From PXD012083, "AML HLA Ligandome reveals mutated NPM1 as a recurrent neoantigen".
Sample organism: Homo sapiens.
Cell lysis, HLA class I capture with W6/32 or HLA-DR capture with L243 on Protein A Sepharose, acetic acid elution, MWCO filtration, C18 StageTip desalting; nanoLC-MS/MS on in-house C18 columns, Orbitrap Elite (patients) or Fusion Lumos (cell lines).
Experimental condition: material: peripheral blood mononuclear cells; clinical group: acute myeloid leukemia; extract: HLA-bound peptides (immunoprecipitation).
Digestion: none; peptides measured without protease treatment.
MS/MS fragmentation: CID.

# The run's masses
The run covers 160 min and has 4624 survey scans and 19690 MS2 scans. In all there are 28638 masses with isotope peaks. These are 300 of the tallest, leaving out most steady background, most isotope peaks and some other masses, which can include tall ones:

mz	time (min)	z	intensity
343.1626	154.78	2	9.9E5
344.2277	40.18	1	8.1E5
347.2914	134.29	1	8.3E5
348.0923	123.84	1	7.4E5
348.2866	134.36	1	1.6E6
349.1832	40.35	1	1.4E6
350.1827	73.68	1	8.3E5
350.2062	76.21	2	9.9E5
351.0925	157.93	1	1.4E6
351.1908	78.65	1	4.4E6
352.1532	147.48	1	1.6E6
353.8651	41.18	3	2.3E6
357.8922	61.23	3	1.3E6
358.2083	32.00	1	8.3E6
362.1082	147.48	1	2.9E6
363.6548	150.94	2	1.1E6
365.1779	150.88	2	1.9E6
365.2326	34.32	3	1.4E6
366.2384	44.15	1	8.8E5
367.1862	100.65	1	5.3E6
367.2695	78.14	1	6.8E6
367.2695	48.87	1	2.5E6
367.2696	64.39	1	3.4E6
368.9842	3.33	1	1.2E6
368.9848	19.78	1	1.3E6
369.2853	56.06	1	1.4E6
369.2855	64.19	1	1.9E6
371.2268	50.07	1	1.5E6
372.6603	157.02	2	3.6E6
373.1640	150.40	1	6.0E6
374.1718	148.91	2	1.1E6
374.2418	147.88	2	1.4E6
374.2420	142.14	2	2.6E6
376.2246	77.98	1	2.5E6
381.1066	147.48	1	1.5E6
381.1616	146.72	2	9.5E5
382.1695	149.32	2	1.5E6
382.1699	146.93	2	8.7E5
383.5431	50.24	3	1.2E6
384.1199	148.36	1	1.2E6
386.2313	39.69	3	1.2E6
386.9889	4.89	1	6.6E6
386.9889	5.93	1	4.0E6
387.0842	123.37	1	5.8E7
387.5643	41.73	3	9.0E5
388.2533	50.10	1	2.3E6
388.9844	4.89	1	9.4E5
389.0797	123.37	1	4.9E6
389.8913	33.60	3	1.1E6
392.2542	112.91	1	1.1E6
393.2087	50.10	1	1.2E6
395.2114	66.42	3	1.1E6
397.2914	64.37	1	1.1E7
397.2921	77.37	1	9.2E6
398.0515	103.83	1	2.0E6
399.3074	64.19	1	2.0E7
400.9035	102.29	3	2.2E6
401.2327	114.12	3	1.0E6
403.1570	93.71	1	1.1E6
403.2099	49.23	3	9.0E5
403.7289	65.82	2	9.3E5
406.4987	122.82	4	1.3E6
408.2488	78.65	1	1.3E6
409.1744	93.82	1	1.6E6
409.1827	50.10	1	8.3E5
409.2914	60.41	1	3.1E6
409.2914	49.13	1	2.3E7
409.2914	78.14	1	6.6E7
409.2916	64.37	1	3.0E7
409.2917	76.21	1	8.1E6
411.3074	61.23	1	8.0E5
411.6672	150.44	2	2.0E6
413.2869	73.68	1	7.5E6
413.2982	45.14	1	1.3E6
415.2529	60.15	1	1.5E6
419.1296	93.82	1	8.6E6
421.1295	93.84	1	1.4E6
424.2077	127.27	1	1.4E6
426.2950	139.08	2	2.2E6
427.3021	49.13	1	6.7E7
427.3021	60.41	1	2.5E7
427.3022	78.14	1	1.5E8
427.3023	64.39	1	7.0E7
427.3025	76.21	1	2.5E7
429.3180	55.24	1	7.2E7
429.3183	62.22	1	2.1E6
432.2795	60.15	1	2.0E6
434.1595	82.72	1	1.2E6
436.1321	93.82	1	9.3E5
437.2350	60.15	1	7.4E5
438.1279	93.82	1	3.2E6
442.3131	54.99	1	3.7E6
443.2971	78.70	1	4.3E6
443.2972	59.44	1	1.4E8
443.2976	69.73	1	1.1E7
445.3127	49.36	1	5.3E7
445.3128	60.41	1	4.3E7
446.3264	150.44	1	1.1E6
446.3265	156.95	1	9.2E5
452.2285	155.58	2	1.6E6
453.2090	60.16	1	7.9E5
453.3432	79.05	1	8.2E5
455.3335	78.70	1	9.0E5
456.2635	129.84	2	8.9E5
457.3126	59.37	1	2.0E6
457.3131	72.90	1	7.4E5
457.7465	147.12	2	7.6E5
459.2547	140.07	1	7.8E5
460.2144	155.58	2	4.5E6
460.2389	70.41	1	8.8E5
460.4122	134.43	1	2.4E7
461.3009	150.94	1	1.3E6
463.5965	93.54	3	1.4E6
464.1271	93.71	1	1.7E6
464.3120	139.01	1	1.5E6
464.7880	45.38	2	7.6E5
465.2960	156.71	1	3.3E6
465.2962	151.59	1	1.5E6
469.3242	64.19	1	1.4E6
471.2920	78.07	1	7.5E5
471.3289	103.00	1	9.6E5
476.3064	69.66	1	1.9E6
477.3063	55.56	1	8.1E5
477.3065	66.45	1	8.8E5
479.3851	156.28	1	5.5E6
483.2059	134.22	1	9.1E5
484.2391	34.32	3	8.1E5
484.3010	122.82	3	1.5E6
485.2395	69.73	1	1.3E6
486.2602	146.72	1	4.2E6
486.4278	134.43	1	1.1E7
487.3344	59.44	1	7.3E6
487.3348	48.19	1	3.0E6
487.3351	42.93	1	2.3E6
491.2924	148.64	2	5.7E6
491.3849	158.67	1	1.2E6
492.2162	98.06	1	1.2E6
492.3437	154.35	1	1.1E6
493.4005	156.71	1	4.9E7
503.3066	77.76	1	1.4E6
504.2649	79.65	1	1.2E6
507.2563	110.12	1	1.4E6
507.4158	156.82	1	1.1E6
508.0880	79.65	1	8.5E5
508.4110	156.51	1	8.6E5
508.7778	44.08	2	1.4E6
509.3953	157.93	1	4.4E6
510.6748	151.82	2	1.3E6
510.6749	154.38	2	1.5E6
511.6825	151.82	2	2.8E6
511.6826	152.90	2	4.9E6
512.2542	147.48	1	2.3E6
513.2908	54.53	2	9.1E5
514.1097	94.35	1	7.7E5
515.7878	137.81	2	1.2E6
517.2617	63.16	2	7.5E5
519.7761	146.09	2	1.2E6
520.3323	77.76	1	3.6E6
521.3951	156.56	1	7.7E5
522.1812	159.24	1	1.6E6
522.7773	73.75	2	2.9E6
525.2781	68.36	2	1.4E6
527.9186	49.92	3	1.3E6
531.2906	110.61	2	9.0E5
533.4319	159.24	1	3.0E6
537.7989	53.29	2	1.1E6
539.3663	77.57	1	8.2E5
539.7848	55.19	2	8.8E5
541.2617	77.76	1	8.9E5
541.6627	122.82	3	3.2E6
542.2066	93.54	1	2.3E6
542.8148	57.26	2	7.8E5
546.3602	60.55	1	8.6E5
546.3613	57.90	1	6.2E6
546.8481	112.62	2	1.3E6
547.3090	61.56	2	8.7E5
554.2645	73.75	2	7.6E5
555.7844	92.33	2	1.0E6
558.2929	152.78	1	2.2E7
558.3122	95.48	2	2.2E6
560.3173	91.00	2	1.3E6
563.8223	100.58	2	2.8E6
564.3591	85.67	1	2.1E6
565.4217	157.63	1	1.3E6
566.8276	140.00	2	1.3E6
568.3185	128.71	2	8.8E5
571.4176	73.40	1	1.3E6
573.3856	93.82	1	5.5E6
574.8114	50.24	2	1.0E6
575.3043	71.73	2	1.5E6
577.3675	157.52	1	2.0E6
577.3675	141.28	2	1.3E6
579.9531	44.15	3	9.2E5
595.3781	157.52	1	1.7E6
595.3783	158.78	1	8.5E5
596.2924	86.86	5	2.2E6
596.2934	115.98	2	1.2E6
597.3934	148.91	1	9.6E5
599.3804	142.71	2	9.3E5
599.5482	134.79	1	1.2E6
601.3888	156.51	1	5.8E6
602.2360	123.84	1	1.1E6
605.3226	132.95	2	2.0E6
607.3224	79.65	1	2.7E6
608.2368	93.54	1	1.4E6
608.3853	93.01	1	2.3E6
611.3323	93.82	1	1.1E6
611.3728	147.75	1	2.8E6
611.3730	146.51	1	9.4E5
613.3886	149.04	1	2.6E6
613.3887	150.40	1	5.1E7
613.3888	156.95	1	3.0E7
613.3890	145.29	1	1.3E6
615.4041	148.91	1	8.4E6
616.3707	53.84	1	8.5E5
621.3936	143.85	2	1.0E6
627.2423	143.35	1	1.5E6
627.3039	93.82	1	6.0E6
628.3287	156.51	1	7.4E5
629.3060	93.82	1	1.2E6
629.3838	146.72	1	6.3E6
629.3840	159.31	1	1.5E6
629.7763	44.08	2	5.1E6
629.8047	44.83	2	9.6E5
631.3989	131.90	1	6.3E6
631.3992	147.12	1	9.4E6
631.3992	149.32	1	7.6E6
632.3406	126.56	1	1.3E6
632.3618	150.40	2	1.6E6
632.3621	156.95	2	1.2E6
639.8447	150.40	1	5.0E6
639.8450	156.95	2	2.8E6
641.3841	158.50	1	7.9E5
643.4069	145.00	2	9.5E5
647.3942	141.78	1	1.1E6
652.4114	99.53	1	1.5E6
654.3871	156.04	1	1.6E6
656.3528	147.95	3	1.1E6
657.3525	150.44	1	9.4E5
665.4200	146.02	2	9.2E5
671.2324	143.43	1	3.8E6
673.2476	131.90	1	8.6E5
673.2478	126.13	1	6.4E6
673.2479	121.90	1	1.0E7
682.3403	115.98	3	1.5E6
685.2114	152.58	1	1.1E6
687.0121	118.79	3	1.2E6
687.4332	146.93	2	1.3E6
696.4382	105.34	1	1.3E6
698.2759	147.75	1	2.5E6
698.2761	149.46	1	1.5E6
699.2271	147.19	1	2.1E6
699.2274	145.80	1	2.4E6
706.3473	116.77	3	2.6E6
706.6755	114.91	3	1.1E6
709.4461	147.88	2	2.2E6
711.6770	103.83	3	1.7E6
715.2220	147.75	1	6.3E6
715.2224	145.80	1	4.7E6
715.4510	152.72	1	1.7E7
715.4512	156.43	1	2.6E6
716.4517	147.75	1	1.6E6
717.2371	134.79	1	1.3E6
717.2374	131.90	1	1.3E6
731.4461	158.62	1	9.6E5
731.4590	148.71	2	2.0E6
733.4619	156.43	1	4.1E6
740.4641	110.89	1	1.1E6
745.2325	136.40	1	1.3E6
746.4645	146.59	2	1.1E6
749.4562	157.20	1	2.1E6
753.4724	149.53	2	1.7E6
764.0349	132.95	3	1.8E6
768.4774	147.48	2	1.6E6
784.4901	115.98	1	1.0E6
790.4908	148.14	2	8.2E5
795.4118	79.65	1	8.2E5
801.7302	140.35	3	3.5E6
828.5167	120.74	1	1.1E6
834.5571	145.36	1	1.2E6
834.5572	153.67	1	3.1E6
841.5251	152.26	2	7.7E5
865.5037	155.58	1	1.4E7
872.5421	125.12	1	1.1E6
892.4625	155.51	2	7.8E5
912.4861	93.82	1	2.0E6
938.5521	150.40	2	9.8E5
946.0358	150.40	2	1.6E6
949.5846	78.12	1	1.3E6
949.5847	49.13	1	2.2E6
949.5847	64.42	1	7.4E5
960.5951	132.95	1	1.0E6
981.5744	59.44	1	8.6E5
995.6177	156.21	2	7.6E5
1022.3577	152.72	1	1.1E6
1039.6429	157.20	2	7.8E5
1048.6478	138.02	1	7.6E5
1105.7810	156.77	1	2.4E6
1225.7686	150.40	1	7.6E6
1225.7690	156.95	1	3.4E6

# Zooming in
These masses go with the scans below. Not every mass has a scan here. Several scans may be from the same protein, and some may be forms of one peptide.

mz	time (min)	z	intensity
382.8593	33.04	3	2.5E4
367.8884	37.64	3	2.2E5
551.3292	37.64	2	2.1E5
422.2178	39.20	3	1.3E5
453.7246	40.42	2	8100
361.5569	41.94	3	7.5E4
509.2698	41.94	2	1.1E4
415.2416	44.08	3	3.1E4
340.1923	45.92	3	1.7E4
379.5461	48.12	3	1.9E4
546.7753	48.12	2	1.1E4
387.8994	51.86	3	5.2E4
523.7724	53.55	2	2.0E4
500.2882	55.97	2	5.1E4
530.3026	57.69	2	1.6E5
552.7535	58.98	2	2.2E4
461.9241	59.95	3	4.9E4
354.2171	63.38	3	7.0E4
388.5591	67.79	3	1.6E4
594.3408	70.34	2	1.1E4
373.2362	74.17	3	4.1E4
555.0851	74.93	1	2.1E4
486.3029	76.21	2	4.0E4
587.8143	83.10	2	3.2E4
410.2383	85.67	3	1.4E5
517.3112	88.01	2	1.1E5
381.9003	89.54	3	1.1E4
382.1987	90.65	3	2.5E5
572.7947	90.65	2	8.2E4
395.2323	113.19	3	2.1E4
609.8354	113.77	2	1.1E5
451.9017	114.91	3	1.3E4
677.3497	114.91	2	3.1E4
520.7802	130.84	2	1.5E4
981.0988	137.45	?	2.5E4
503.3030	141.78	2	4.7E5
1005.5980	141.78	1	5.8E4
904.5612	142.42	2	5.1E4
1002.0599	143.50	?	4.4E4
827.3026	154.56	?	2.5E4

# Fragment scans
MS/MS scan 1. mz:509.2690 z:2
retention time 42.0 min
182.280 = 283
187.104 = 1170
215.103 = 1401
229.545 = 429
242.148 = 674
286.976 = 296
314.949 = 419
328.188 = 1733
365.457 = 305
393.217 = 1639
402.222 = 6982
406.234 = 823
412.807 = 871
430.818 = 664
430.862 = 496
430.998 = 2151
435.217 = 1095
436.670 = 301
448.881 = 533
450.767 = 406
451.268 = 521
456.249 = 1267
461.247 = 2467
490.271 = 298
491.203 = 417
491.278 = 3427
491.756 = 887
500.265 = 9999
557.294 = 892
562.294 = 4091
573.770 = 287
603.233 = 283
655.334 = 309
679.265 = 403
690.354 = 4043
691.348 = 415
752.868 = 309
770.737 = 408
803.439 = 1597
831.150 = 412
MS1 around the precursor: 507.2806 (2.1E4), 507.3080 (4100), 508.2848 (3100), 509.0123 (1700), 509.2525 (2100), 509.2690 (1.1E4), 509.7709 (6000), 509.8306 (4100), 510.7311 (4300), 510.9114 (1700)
Peak assignments:
y4: 461.247
y5: 562.294
y6: 690.354
y7: 803.439
y7++: 402.222
b2: 215.103
b3: 328.188
b4: 456.249
b5: 557.294
y7-H2O++: 393.217
precursor-H2O++: 500.265
internal-LQ: 242.148
Candidate: DVLQTGTQR (prob. 99%)

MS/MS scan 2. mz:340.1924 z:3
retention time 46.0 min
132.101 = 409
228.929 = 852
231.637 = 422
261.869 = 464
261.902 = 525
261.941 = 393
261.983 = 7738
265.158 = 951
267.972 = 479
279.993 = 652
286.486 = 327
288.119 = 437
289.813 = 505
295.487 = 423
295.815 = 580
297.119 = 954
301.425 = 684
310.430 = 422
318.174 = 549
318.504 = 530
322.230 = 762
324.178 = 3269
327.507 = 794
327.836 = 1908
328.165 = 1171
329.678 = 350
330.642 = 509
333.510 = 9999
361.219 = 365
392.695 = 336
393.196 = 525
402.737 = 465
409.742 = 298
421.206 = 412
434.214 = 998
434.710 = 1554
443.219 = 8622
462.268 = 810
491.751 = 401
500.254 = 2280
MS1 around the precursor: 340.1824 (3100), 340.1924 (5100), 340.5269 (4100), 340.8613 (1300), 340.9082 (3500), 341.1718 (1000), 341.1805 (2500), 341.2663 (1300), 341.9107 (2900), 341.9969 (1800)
Peak assignments:
y3: 361.219
y4: 462.268
y4++: 231.637
y7++: 402.737
b6++: 329.678
Candidate: DVRSVTSVR (prob. 90%)

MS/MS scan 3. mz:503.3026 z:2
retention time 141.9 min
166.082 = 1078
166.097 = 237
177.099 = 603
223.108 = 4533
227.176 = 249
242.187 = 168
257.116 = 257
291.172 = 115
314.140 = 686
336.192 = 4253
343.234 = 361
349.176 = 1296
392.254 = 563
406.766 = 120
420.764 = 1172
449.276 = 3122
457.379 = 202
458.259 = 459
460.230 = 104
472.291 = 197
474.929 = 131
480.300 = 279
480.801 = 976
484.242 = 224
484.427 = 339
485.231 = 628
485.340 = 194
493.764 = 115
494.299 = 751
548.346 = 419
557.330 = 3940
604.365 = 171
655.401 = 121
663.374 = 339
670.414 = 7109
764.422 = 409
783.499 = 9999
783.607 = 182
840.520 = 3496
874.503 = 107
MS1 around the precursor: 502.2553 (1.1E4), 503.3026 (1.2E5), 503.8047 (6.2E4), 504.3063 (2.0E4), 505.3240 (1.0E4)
Peak assignments:
y2: 223.108
y3: 336.192
y4: 449.276
y5: 548.346
y6: 663.374
y7: 764.422
b2: 242.187
b3: 343.234
b4: 458.259
b5: 557.330
b6: 670.414
b7: 783.499
b7++: 392.254
b8: 840.520
b8++: 420.764
precursor-H2O++: 494.299
internal-II: 227.176
Candidate: KITDVIIGF (prob. 99%)

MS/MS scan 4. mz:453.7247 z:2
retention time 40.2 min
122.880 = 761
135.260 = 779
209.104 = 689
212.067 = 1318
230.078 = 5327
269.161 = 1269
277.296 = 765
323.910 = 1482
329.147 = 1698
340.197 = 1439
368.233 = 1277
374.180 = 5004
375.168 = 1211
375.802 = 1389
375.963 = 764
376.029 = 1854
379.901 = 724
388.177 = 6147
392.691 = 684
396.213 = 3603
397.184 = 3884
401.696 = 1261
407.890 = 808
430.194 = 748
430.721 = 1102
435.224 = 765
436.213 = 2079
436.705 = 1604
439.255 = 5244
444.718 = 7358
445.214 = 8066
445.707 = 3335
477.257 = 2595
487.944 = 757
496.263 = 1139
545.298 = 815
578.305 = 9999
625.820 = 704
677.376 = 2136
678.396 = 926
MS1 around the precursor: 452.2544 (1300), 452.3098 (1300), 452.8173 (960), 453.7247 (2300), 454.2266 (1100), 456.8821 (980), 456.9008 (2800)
Peak assignments:
y2: 269.161
y3: 340.197
y4: 477.257
y5: 578.305
y6: 677.376
y7++: 396.213
b2: 230.078
b3: 329.147
b4: 430.194
b7++: 388.177
b2-H2O: 212.067
precursor-H2O++: 444.718
precursor-NH3++: 445.214
internal-HA: 209.104
Candidate: DNVTHAHL (prob. 99%)

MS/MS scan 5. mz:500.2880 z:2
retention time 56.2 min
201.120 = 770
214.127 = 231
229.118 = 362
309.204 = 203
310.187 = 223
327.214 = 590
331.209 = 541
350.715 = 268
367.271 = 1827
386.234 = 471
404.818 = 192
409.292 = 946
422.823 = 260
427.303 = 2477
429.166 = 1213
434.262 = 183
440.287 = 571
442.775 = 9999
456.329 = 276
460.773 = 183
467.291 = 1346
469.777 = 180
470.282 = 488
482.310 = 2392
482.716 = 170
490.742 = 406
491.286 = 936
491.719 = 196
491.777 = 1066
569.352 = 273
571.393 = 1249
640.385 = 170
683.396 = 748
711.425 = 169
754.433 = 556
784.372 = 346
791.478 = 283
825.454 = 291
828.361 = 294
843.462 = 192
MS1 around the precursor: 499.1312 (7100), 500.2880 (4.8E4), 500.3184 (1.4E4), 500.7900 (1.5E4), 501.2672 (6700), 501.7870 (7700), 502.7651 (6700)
Peak assignments:
y3: 331.209
y6++: 350.715
y7++: 386.234
y8++: 442.775
b2: 229.118
b8: 825.454
y4-NH3: 470.282
y5-NH3: 569.352
y6-NH3: 683.396
y7-NH3: 754.433
y8-NH3++: 434.262
precursor-H2O++: 491.286
precursor-NH3++: 491.777
Candidate: DLANVRVGR (prob. 99%)

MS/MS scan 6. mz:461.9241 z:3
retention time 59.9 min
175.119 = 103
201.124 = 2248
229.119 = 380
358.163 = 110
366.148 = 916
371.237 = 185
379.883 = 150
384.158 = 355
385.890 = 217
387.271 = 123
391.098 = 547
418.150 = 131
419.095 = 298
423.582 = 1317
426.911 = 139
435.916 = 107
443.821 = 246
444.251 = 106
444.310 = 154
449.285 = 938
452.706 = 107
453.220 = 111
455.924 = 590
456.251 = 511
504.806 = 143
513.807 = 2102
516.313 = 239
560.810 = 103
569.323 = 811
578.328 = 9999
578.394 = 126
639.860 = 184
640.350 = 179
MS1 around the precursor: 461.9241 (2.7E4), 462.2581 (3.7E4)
Peak assignments:
y1: 175.119
y3: 387.271
y4: 516.313
y6++: 371.237
y7++: 449.285
y8++: 513.807
y9++: 578.328
y9+++: 385.890
y10+++: 423.582
b2: 229.119
b3: 358.163
y8-H2O++: 504.806
y9-H2O++: 569.323
a2: 201.124
precursor-H2O+++: 455.924
precursor-NH3+++: 456.251
Candidate: DIEERPKELVR (prob. 99%)

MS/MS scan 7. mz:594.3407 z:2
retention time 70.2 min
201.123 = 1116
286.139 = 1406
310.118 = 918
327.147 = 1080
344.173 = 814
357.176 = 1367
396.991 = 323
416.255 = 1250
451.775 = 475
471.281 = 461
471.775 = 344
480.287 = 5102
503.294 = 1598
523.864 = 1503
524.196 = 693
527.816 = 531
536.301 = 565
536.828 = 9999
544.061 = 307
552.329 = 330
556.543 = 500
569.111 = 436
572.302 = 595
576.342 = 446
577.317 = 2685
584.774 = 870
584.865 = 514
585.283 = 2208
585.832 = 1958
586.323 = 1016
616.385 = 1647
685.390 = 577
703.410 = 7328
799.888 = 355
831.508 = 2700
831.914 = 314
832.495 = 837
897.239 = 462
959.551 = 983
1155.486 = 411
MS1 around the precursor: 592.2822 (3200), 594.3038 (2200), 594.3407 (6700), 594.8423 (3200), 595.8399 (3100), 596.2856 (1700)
Peak assignments:
y4: 503.294
y5: 616.385
y6: 703.410
y7: 831.508
y7++: 416.255
y8++: 451.775
y9: 959.551
y9++: 480.287
y10++: 536.828
b3: 286.139
b4: 357.176
b6: 572.302
b7: 685.390
y9-H2O++: 471.281
y9-NH3++: 471.775
y10-H2O++: 527.816
a2: 201.123
precursor-NH3++: 585.832
Candidate: DIGAKSLTQVR (prob. 99%)

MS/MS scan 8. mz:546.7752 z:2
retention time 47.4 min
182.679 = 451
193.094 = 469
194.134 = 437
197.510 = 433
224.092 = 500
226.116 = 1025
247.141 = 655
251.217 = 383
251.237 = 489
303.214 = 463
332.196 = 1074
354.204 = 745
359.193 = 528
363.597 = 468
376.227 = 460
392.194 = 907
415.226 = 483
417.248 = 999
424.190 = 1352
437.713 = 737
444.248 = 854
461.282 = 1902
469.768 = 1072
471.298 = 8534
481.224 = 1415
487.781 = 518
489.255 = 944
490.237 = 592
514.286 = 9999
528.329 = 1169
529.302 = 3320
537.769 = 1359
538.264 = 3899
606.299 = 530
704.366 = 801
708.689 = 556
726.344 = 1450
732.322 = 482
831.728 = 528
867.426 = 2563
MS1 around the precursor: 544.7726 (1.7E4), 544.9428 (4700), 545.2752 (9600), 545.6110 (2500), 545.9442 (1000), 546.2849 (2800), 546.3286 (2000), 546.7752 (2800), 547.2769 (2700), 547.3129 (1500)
Peak assignments: -
Candidate: unidentified

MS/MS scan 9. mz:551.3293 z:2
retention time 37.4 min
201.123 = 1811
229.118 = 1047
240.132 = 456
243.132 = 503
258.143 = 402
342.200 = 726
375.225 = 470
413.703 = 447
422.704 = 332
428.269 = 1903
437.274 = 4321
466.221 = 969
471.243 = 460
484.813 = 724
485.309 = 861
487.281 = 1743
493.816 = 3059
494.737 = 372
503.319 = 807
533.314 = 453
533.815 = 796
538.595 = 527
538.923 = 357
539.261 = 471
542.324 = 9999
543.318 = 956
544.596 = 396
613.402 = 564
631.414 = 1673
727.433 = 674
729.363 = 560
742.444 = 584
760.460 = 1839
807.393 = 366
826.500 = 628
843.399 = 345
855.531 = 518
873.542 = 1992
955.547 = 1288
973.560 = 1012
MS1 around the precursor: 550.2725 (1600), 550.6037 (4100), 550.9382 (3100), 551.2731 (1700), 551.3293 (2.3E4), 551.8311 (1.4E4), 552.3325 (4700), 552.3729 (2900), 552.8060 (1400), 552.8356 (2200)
Peak assignments:
y3: 375.225
y4: 503.319
y5: 631.414
y6: 760.460
y7: 873.542
y7++: 437.274
y8++: 493.816
b2: 229.118
b3: 342.200
b4: 471.243
b6: 727.433
b7: 826.500
b8: 955.547
y2-H2O: 258.143
y4-H2O: 485.309
y5-H2O: 613.402
y6-H2O: 742.444
y7-H2O: 855.531
y7-H2O++: 428.269
y8-H2O++: 484.813
a2: 201.123
precursor-H2O++: 542.324
internal-LE: 243.132
Candidate: DILEKKVEK (prob. 99%)

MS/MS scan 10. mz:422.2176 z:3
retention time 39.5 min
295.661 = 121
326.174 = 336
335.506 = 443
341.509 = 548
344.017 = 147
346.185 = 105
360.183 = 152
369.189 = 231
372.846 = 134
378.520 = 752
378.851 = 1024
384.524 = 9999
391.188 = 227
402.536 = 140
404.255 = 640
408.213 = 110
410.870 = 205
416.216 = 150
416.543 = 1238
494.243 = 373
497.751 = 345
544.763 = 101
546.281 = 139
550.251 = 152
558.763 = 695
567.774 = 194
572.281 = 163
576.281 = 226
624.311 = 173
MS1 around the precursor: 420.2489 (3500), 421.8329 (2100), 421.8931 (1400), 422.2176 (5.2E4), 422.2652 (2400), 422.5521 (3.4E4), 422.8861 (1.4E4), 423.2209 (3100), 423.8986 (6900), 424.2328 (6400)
Peak assignments:
y4: 546.281
y6++: 416.216
y7++: 497.751
b4++: 295.661
b5++: 360.183
b7-NH3++: 494.243
b8-NH3++: 558.763
precursor-NH3+++: 416.543
Candidate: NRYREREEL (prob. 99%)

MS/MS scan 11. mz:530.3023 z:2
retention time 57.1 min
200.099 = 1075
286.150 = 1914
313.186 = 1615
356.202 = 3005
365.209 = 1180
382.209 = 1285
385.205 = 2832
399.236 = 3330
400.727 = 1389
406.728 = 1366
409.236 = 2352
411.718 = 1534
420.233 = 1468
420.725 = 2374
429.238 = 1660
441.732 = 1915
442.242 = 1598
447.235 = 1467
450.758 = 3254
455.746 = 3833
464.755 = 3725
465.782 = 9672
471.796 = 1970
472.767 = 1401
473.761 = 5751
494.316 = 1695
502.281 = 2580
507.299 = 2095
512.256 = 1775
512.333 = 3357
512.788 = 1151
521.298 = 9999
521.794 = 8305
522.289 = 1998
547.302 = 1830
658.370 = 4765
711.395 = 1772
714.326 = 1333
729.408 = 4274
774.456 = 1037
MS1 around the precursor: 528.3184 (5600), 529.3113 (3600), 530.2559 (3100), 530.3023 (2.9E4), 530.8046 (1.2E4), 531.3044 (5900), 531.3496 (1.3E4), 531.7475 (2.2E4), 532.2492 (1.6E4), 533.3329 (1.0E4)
Peak assignments:
y7: 774.456
y8++: 465.782
b2: 286.150
b3: 399.236
b5: 658.370
b6: 729.408
b6++: 365.209
b7++: 429.238
b8++: 464.755
y3-H2O: 313.186
y4-NH3: 385.205
b3-NH3: 382.209
b6-H2O: 711.395
b6-H2O++: 356.202
b7-H2O++: 420.233
b7-NH3++: 420.725
b8-H2O++: 455.746
precursor-H2O++: 521.298
precursor-NH3++: 521.794
Candidate: ERIMKAQAL (prob. 99%)

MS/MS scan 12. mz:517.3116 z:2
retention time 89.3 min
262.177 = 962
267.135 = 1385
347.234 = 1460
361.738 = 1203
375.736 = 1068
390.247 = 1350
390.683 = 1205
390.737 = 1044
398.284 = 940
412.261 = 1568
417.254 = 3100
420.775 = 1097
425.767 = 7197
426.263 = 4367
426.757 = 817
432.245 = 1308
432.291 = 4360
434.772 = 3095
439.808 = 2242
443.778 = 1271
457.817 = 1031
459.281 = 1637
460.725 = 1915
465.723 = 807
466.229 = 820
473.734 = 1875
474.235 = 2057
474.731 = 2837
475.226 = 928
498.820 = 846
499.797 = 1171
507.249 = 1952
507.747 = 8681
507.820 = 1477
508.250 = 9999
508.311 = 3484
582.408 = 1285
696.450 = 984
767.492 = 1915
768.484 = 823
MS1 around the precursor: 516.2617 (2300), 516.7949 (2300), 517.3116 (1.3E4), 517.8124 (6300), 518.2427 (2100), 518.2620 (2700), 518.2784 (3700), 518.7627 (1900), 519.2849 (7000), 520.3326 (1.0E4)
Peak assignments:
y2: 267.135
b3: 398.284
b5: 582.408
b6: 696.450
b7: 767.492
b8++: 434.772
b7-NH3++: 375.736
b8-H2O++: 425.767
b8-NH3++: 426.263
precursor-H2O++: 508.311
Candidate: RLKALNATF (prob. 99%)

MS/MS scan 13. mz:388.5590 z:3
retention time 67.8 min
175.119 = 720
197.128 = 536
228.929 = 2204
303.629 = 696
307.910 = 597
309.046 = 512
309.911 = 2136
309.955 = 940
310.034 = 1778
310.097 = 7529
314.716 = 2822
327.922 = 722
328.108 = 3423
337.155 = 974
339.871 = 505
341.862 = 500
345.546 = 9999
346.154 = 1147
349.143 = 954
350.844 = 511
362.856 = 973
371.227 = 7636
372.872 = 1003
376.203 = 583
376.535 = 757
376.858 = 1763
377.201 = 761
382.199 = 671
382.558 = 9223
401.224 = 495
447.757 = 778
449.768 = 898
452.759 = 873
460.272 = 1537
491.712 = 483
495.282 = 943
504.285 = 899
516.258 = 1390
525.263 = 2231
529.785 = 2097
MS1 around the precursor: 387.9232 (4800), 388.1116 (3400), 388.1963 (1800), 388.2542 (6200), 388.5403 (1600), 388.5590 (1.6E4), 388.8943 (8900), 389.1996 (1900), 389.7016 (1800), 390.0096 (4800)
Peak assignments:
y1: 175.119
y8+++: 345.546
b8++: 495.282
y3-NH3: 401.224
y7-NH3++: 452.759
precursor-H2O+++: 382.558
Candidate: EIRSIFSRR (prob. 30%)

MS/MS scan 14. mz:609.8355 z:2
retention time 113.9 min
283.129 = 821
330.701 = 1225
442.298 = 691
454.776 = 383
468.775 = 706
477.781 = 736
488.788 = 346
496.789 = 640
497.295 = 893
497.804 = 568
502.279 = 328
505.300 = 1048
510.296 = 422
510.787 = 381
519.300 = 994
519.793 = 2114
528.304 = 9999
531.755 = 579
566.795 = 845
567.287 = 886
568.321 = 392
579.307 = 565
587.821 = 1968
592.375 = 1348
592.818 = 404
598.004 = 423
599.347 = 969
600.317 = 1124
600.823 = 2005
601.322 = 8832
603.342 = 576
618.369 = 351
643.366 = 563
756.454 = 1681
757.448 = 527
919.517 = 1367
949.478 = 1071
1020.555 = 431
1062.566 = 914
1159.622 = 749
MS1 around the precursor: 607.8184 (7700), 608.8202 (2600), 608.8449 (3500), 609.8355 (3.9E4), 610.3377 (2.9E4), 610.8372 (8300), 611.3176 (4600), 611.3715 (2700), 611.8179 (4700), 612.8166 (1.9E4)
Peak assignments:
y2: 283.129
y7: 949.478
y8: 1062.566
b5++: 330.701
b7++: 468.775
b8++: 519.300
b5-NH3: 643.366
b6-NH3: 756.454
b7-NH3: 919.517
b8-NH3: 1020.555
b8-H2O++: 510.296
b8-NH3++: 510.787
precursor-NH3++: 601.322
Candidate: RLFSRLYTY (prob. 99%)

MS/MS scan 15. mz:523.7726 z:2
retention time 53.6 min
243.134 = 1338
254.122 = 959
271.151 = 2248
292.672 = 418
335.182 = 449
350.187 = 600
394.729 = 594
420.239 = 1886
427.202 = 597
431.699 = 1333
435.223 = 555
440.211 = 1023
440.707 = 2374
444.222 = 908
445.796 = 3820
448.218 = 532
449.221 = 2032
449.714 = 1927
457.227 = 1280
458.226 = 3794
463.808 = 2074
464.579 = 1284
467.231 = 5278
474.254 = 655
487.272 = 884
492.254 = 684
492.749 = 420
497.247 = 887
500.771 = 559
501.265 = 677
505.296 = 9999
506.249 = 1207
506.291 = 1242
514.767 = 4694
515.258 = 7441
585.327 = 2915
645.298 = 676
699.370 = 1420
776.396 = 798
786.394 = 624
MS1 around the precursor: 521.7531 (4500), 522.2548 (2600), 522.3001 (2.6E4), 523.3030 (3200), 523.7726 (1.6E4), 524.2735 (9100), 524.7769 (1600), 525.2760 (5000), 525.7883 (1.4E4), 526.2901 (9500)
Peak assignments:
y6: 776.396
b2: 271.151
b3: 457.227
b4: 585.327
b5: 699.370
b5++: 350.187
b6: 786.394
b7++: 458.226
y2-H2O: 243.134
b2-NH3: 254.122
b3-NH3: 440.211
b7-H2O++: 449.221
b7-NH3++: 449.714
precursor-H2O++: 514.767
precursor-NH3++: 515.258
Candidate: NRWKNSEL (prob. 99%)

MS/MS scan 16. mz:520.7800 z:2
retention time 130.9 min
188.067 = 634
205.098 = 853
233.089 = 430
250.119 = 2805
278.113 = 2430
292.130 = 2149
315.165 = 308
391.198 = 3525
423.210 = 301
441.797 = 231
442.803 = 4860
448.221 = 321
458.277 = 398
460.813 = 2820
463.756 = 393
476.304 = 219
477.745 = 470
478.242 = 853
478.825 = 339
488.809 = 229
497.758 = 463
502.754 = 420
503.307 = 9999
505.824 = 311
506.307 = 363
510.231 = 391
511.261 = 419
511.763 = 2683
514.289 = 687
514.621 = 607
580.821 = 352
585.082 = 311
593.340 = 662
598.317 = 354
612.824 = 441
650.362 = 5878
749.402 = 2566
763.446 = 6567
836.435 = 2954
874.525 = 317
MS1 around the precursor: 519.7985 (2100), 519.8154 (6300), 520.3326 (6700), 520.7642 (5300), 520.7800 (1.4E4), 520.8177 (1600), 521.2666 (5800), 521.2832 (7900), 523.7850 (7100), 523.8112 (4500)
Peak assignments:
y4: 506.307
y5: 593.340
y6: 650.362
y7: 763.446
y8++: 463.756
b2: 278.113
b3: 391.198
b4: 448.221
a2: 250.119
internal-GSF: 292.130
Candidate: NYIGSFLAR (prob. 99%)

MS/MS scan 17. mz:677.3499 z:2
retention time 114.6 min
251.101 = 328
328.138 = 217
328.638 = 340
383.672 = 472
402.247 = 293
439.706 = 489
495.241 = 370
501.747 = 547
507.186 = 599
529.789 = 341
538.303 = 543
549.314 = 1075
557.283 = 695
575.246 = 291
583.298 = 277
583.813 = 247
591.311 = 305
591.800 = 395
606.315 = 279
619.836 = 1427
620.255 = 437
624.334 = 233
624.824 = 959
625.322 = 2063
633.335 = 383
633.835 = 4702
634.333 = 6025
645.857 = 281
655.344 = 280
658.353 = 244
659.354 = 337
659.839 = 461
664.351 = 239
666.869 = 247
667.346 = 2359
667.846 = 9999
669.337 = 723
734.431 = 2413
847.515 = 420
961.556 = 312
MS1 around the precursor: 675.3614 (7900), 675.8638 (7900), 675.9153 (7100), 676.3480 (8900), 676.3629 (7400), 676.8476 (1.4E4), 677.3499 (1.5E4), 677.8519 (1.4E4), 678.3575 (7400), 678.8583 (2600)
Peak assignments:
y3: 402.247
y4: 549.314
y6: 734.431
y7: 847.515
y8: 961.556
y9++: 538.303
y10++: 619.836
b4: 507.186
y9-NH3++: 529.789
a2: 251.101
Candidate: DYNNIGKFLNR (prob. 99%)

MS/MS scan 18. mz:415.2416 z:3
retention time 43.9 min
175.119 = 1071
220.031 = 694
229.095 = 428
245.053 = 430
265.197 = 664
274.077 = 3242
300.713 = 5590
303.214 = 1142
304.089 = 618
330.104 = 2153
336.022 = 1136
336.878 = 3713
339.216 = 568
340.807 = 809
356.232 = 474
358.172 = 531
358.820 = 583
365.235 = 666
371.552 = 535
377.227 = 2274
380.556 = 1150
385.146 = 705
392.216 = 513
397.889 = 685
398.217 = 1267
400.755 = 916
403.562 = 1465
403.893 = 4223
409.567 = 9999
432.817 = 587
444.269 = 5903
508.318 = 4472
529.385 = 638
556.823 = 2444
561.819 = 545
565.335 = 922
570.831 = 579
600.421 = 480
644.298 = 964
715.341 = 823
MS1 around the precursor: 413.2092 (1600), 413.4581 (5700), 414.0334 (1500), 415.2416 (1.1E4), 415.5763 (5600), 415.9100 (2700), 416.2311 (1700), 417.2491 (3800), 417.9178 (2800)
Peak assignments:
y1: 175.119
y2: 303.214
y4: 529.385
y4++: 265.197
y5: 600.421
y5++: 300.713
y6++: 365.235
y7++: 400.755
y8++: 444.269
y9++: 508.318
y9+++: 339.216
y10++: 565.335
y10+++: 377.227
b2: 229.095
b6: 644.298
b7: 715.341
b7++: 358.172
y6-H2O++: 356.232
y10-NH3++: 556.823
precursor-NH3+++: 409.567
Candidate: NNKSAEAILKR (prob. 99%)

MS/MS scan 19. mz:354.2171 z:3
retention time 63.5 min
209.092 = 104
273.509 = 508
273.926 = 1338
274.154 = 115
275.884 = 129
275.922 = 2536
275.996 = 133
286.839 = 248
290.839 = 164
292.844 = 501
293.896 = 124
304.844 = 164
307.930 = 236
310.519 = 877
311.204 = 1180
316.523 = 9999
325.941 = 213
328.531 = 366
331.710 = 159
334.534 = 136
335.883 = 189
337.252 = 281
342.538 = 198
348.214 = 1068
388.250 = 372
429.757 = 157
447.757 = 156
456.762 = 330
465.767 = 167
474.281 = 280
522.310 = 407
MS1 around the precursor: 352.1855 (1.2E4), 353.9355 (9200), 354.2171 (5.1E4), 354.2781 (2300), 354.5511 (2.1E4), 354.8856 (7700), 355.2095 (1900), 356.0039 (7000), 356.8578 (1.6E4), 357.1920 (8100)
Peak assignments:
y5++: 331.710
y6++: 388.250
y7+++: 311.204
b6++: 429.757
b7-NH3++: 456.762
precursor-H2O+++: 348.214
Candidate: ERLFRRAL (prob. 90%)

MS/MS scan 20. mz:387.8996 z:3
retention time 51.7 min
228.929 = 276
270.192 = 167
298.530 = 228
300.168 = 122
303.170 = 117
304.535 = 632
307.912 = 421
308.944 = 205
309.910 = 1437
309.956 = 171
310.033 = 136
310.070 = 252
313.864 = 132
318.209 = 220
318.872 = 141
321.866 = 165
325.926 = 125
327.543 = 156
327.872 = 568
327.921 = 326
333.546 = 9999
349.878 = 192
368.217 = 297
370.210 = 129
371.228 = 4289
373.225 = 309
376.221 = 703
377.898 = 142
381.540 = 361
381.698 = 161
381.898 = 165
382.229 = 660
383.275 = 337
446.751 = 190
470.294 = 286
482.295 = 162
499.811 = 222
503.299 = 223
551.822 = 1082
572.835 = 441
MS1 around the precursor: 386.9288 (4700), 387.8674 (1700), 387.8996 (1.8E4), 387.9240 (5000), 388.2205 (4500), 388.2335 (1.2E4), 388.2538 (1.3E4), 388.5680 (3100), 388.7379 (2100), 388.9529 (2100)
Peak assignments:
y7++: 446.751
y8++: 503.299
b2: 270.192
b3: 383.275
y6-NH3++: 381.698
b8-NH3++: 482.295
precursor-H2O+++: 381.898
precursor-NH3+++: 382.229
Candidate: RLLPTRRSY (prob. 90%)

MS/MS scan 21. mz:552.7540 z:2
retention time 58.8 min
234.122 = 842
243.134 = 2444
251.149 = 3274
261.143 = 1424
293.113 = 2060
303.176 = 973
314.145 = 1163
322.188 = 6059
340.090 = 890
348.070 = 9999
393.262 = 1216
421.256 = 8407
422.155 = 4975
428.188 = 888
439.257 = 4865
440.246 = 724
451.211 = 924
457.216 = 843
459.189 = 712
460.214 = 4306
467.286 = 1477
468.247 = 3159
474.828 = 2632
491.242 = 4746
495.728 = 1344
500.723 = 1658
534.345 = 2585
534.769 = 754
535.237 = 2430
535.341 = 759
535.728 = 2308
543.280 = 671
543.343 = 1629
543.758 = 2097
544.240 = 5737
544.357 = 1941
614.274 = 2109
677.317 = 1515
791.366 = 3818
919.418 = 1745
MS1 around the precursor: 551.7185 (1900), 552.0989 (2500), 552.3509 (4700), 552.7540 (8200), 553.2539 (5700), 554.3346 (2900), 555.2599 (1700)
Peak assignments:
y2: 303.176
y4: 491.242
y5: 677.317
y6: 791.366
y7: 919.418
y7++: 460.214
y8++: 495.728
b3: 314.145
b4: 428.188
b5: 614.274
precursor-NH3++: 544.240
Candidate: NAQNWGMQR (prob. 99%)

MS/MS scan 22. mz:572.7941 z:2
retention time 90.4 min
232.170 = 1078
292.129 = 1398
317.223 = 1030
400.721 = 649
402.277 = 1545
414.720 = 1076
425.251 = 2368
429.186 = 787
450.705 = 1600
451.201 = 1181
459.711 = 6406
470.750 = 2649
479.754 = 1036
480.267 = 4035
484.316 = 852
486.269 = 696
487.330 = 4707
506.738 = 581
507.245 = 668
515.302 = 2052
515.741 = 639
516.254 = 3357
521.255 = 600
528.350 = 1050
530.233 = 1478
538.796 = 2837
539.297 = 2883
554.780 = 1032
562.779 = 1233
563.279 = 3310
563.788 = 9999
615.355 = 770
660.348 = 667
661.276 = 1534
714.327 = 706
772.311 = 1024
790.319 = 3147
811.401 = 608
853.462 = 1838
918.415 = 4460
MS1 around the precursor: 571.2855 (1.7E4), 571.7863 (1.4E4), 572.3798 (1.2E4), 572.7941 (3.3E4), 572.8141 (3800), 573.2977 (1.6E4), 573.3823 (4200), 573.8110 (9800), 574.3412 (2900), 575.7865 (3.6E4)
Peak assignments:
y2: 292.129
y3: 429.186
y4: 530.233
y5: 661.276
y6: 790.319
y7: 918.415
y7++: 459.711
y8++: 516.254
b4: 484.316
b5: 615.355
b7: 853.462
b8++: 470.750
y6-H2O: 772.311
y7-H2O++: 450.705
y7-NH3++: 451.201
y8-H2O++: 507.245
precursor-H2O++: 563.788
Candidate: ILKEMTHSW (prob. 99%)

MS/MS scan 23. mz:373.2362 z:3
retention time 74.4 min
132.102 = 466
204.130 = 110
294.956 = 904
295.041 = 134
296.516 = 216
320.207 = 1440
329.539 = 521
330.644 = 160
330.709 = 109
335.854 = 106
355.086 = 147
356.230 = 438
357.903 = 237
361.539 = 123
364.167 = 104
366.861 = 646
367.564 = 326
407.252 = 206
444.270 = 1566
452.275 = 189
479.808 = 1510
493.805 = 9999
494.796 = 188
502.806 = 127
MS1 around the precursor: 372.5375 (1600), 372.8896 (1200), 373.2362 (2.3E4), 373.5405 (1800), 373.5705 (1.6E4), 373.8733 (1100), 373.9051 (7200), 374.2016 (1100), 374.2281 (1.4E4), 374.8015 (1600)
Peak assignments:
y1: 132.102
y6++: 356.230
y8++: 502.806
b3: 407.252
b3++: 204.130
b5++: 330.709
b7++: 444.270
b8++: 493.805
precursor-NH3+++: 367.564
Candidate: LRHPRINVL (prob. 99%)

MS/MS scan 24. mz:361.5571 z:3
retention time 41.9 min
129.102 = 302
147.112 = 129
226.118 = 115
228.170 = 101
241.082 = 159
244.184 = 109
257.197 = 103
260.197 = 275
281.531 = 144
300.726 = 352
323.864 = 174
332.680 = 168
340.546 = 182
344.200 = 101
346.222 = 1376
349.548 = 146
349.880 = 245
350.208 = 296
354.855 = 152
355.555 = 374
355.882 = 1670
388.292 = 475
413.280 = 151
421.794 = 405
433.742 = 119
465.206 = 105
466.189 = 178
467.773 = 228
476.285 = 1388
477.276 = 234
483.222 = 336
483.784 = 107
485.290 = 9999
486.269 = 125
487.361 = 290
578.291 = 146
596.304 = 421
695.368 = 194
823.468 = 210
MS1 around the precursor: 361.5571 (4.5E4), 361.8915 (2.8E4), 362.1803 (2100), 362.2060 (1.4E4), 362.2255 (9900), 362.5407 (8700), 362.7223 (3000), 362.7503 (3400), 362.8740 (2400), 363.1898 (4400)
Peak assignments:
y2: 260.197
y4: 487.361
y4++: 244.184
y5++: 300.726
b4: 483.222
b5: 596.304
b7: 823.468
b8++: 476.285
b4-H2O: 465.206
b4-NH3: 466.189
b5-H2O: 578.291
b8-NH3++: 467.773
precursor-H2O+++: 355.555
precursor-NH3+++: 355.882
Candidate: [Gln->pyro-Glu]-QNKELKVKL (prob. 95%)

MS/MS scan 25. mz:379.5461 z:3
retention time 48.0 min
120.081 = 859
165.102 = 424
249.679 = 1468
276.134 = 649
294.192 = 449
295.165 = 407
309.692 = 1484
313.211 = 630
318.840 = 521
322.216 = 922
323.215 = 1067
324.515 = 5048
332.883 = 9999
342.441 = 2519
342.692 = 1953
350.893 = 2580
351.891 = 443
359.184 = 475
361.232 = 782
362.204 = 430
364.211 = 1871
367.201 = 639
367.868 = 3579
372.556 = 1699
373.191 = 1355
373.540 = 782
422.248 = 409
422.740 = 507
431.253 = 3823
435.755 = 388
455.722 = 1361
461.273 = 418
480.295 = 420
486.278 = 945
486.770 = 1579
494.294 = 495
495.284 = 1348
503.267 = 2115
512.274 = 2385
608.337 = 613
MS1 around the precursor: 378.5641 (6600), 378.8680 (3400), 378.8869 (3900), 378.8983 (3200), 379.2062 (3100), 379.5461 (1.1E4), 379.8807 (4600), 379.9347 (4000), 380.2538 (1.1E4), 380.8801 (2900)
Peak assignments:
y5++: 309.692
y6++: 367.201
y7++: 431.253
y8++: 495.284
b2: 276.134
b8++: 503.267
y7-H2O++: 422.248
y7-NH3++: 422.740
y8-H2O++: 486.278
y8-NH3++: 486.770
precursor-H2O+++: 373.540
imm. F: 120.081
Candidate: FQKDRKMAL (prob. 99%)

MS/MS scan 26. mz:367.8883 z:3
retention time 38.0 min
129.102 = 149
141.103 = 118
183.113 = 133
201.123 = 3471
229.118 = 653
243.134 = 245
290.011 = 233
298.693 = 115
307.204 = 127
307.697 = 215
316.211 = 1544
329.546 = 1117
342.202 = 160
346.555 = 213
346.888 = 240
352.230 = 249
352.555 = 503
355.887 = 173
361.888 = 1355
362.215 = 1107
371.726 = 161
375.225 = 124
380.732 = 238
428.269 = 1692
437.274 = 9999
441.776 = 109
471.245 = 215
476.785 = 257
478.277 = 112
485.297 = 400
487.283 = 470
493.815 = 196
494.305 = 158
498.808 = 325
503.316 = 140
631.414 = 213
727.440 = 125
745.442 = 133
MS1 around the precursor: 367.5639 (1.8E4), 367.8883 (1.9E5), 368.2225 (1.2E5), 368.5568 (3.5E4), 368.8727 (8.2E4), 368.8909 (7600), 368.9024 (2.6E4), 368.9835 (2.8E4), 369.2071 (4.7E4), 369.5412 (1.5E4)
Same neutral mass as scan 9, in a different charge state. The peaks in common include that scan's b3, b4, b6, y3, y4, y5, y7++ and y8++.
Peak assignments:
y3: 375.225
y4: 503.316
y5: 631.414
y5++: 316.211
y6++: 380.732
y7++: 437.274
y8++: 493.815
y8+++: 329.546
b2: 229.118
b3: 342.202
b4: 471.245
b6: 727.440
b8++: 478.277
y1-H2O: 129.102
y5-H2O++: 307.204
y5-NH3++: 307.697
y6-H2O++: 371.726
y7-H2O++: 428.269
a2: 201.123
precursor-H2O+++: 361.888
precursor-NH3+++: 362.215
internal-LE: 243.134
Candidate: DILEKKVEK (prob. 99%)

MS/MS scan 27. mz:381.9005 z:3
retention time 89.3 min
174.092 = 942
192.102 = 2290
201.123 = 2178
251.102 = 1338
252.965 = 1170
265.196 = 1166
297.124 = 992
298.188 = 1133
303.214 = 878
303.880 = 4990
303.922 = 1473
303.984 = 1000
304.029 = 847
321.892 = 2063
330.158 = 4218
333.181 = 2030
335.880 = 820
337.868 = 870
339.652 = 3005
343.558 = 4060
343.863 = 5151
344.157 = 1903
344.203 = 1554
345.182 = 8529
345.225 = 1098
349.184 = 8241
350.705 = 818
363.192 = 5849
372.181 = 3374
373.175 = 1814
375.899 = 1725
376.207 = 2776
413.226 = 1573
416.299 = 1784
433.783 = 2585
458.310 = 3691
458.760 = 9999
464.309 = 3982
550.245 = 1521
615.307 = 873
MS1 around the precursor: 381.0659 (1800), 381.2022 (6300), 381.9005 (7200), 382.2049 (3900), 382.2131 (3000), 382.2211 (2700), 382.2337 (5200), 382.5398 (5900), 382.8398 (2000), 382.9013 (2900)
Peak assignments:
y2: 303.214
y3: 416.299
y4++: 265.196
y7++: 464.309
y8+++: 343.558
b5: 615.307
precursor-H2O+++: 375.899
Candidate: DTLREILKR (prob. 90%)

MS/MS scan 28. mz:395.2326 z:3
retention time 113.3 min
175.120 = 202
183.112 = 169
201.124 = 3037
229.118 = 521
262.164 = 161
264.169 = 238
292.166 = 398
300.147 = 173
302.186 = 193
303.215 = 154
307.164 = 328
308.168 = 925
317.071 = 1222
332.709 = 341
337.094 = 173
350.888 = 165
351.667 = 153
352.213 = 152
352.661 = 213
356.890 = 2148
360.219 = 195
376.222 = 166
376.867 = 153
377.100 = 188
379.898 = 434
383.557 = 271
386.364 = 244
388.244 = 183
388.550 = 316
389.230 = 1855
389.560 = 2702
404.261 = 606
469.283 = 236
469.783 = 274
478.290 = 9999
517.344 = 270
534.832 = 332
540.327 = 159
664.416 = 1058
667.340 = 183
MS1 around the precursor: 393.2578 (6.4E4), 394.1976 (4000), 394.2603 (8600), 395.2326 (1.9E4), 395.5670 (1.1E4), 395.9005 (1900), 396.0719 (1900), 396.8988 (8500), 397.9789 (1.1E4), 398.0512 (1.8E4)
Peak assignments:
y1: 175.120
y2: 303.215
y3: 404.261
y4: 517.344
y5: 664.416
y5++: 332.709
y7++: 478.290
y8++: 534.832
y8+++: 356.890
b2: 229.118
b5: 667.340
y6-NH3++: 388.244
y7-H2O++: 469.283
y7-NH3++: 469.783
a2: 201.124
precursor-H2O+++: 389.230
precursor-NH3+++: 389.560
internal-YK-CO: 264.169
internal-YK: 292.166
Candidate: DLYKFLTKR (prob. 99%)

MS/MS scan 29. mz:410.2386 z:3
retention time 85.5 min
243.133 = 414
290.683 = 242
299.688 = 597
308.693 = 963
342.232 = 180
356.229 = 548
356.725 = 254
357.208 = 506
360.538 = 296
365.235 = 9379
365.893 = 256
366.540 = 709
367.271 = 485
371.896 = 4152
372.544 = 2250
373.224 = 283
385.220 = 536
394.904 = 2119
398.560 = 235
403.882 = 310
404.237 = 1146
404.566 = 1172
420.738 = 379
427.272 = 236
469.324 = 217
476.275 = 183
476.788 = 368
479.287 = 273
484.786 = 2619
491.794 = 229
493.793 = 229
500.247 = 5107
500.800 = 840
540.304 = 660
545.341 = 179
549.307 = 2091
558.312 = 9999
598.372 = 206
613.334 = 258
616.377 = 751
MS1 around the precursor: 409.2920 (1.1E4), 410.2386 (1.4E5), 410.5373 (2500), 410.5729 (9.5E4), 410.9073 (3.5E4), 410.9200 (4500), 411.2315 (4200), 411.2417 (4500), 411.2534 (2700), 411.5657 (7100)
Peak assignments:
y4: 545.341
y5: 616.377
y5++: 308.693
y6++: 365.235
y8++: 479.287
y9+++: 371.896
b3: 385.220
b4: 500.247
b5: 613.334
b7++: 420.738
b8++: 484.786
b9++: 549.307
y2-H2O: 243.133
y5-H2O: 598.372
y5-H2O++: 299.688
y6-H2O++: 356.229
y6-NH3++: 356.725
b8-NH3++: 476.275
b9-H2O++: 540.304
precursor-H2O+++: 404.237
precursor-NH3+++: 404.566
internal-LARK: 469.324
Candidate: DRLDLARKEL (prob. 99%)

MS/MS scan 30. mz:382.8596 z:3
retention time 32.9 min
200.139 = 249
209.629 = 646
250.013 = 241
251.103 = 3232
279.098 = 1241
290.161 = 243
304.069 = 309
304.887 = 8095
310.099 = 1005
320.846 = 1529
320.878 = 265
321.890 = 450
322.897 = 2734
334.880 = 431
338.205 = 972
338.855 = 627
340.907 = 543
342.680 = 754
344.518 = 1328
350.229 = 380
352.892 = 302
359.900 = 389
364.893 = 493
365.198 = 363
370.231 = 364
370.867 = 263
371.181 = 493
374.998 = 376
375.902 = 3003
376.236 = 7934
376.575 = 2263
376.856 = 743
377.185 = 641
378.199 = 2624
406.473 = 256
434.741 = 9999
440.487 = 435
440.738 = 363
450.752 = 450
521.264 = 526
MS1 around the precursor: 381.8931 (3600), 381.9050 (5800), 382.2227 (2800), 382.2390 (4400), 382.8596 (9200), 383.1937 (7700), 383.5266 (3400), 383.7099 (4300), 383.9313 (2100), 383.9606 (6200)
Peak assignments:
y3++: 209.629
y5++: 342.680
y6++: 378.199
y7++: 434.741
y7+++: 290.161
y8+++: 344.518
b2: 279.098
a2: 251.103
precursor-H2O+++: 376.856
precursor-NH3+++: 377.185
Candidate: DYLAHESRR (prob. 99%)

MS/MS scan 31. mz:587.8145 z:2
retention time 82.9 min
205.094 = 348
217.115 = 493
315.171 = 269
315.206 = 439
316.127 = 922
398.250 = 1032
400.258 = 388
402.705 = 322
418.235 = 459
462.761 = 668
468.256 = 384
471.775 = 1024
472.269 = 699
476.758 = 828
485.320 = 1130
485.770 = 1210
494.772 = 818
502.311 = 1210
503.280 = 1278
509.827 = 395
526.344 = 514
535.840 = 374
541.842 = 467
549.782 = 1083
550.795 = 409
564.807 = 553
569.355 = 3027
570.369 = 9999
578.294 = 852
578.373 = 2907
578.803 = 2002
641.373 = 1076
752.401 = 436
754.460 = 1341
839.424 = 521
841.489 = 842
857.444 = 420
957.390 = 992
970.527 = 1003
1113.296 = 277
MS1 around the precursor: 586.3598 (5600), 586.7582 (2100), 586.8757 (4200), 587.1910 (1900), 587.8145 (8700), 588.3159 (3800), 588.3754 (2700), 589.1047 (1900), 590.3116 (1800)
Peak assignments:
y1: 205.094
b3: 398.250
b4: 526.344
b5: 641.373
b6: 754.460
b7: 841.489
b8: 970.527
b8++: 485.770
y2-H2O: 316.127
b8-H2O++: 476.758
precursor-H2O++: 578.803
Candidate: RLQKDISEW (prob. 99%)

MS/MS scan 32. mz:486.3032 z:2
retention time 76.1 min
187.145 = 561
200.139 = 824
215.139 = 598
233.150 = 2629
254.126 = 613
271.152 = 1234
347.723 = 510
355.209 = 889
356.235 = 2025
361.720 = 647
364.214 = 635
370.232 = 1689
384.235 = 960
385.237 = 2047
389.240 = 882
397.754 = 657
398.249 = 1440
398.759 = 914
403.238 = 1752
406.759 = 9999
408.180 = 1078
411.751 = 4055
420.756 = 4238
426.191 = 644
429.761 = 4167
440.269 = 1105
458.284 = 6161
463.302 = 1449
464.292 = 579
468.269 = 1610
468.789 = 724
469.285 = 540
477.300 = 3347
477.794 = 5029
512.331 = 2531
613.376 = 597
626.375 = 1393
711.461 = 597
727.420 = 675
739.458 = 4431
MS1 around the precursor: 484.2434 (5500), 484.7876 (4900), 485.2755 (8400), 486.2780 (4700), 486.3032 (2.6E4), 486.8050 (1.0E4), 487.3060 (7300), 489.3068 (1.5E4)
Peak assignments:
y2: 233.150
b2: 271.152
b3: 384.235
b4: 512.331
b5: 626.375
b6: 739.458
b6++: 370.232
b7++: 420.756
y2-H2O: 215.139
b2-NH3: 254.126
b6-NH3++: 361.720
b7-H2O++: 411.751
a6: 711.461
precursor-H2O++: 477.300
precursor-NH3++: 477.794
Candidate: NRLKNITL (prob. 99%)

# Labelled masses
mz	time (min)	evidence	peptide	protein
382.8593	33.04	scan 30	DYLAHESRR	COPE
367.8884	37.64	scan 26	DILEKKVEK	HSP90AA1
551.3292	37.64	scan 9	DILEKKVEK	HSP90AA1
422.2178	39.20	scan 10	NRYREREEL	KRI1
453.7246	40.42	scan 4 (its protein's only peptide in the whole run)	DNVTHAHL	SFI1 (rests on one peptide)
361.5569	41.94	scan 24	[Gln->pyro-Glu]-QNKELKVKL	MYH9
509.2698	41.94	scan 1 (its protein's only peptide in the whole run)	DVLQTGTQR	USF2 (rests on one peptide)
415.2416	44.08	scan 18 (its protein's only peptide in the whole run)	NNKSAEAILKR	ANKFY1 (rests on one peptide)
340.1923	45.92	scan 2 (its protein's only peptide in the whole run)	DVRSVTSVR	SLX9 (rests on one peptide)
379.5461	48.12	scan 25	FQKDRKMAL	PTBP1 (or a close relative)
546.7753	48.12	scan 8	unknown	-
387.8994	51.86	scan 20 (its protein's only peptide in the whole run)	RLLPTRRSY	FIG4 (rests on one peptide)
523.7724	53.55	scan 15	NRWKNSEL	LRBA
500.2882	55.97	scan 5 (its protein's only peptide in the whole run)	DLANVRVGR	DCTN5 (rests on one peptide)
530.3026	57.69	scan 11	ERIMKAQAL	HSP90AA1 (or a close relative)
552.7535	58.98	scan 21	NAQNWGMQR	PAPSS1
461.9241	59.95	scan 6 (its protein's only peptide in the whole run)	DIEERPKELVR	NOP16 (rests on one peptide)
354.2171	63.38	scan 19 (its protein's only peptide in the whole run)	ERLFRRAL	C16orf54 (rests on one peptide)
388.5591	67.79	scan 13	EIRSIFSRR (only a guess)	LRBA, if the peptide is right
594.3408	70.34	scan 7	DIGAKSLTQVR	IMPDH2
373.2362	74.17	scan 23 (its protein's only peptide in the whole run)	LRHPRINVL	ZNFX1 (rests on one peptide)
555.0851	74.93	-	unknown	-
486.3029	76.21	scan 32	NRLKNITL	CSDE1
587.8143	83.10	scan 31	RLQKDISEW	CNTRL
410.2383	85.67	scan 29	DRLDLARKEL	COPE
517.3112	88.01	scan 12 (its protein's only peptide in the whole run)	RLKALNATF	SNX4 (rests on one peptide)
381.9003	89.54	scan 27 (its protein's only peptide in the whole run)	DTLREILKR	WIZ (rests on one peptide)
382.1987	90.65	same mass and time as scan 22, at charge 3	ILKEMTHSW	AFF1 (or a close relative)
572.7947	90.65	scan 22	ILKEMTHSW	AFF1 (or a close relative)
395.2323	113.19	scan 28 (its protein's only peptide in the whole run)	DLYKFLTKR	EFCAB7 (rests on one peptide)
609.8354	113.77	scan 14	RLFSRLYTY	NCLN
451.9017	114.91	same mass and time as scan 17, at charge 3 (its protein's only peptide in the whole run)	DYNNIGKFLNR	SBNO1 (rests on one peptide)
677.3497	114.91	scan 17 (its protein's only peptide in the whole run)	DYNNIGKFLNR	SBNO1 (rests on one peptide)
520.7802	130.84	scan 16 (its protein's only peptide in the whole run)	NYIGSFLAR	RRN3P1 (or a close relative) (rests on one peptide)
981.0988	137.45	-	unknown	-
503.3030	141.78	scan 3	KITDVIIGF	MYH9
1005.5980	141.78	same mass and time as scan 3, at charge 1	KITDVIIGF	MYH9
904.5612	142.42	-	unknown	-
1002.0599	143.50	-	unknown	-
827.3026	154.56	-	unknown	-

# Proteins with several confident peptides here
- Scans 3 and 24: 2 peptides of Myosin-9 (MYH9, P35579). These scans cover residues 778-786 and 1786-1794 of its 1960 residues.
- Scans 9, 11 and 26: 2 peptides of Heat shock protein HSP 90-alpha (HSP90AA1, P07900). These scans cover residues 577-585 and 611-619 of its 732 residues. 1 of the peptides could also come from a close relative.
- Scans 29 and 30: 2 peptides of Coatomer subunit epsilon (COPE, O14579). These scans cover residues 89-97 and 160-169 of its 308 residues.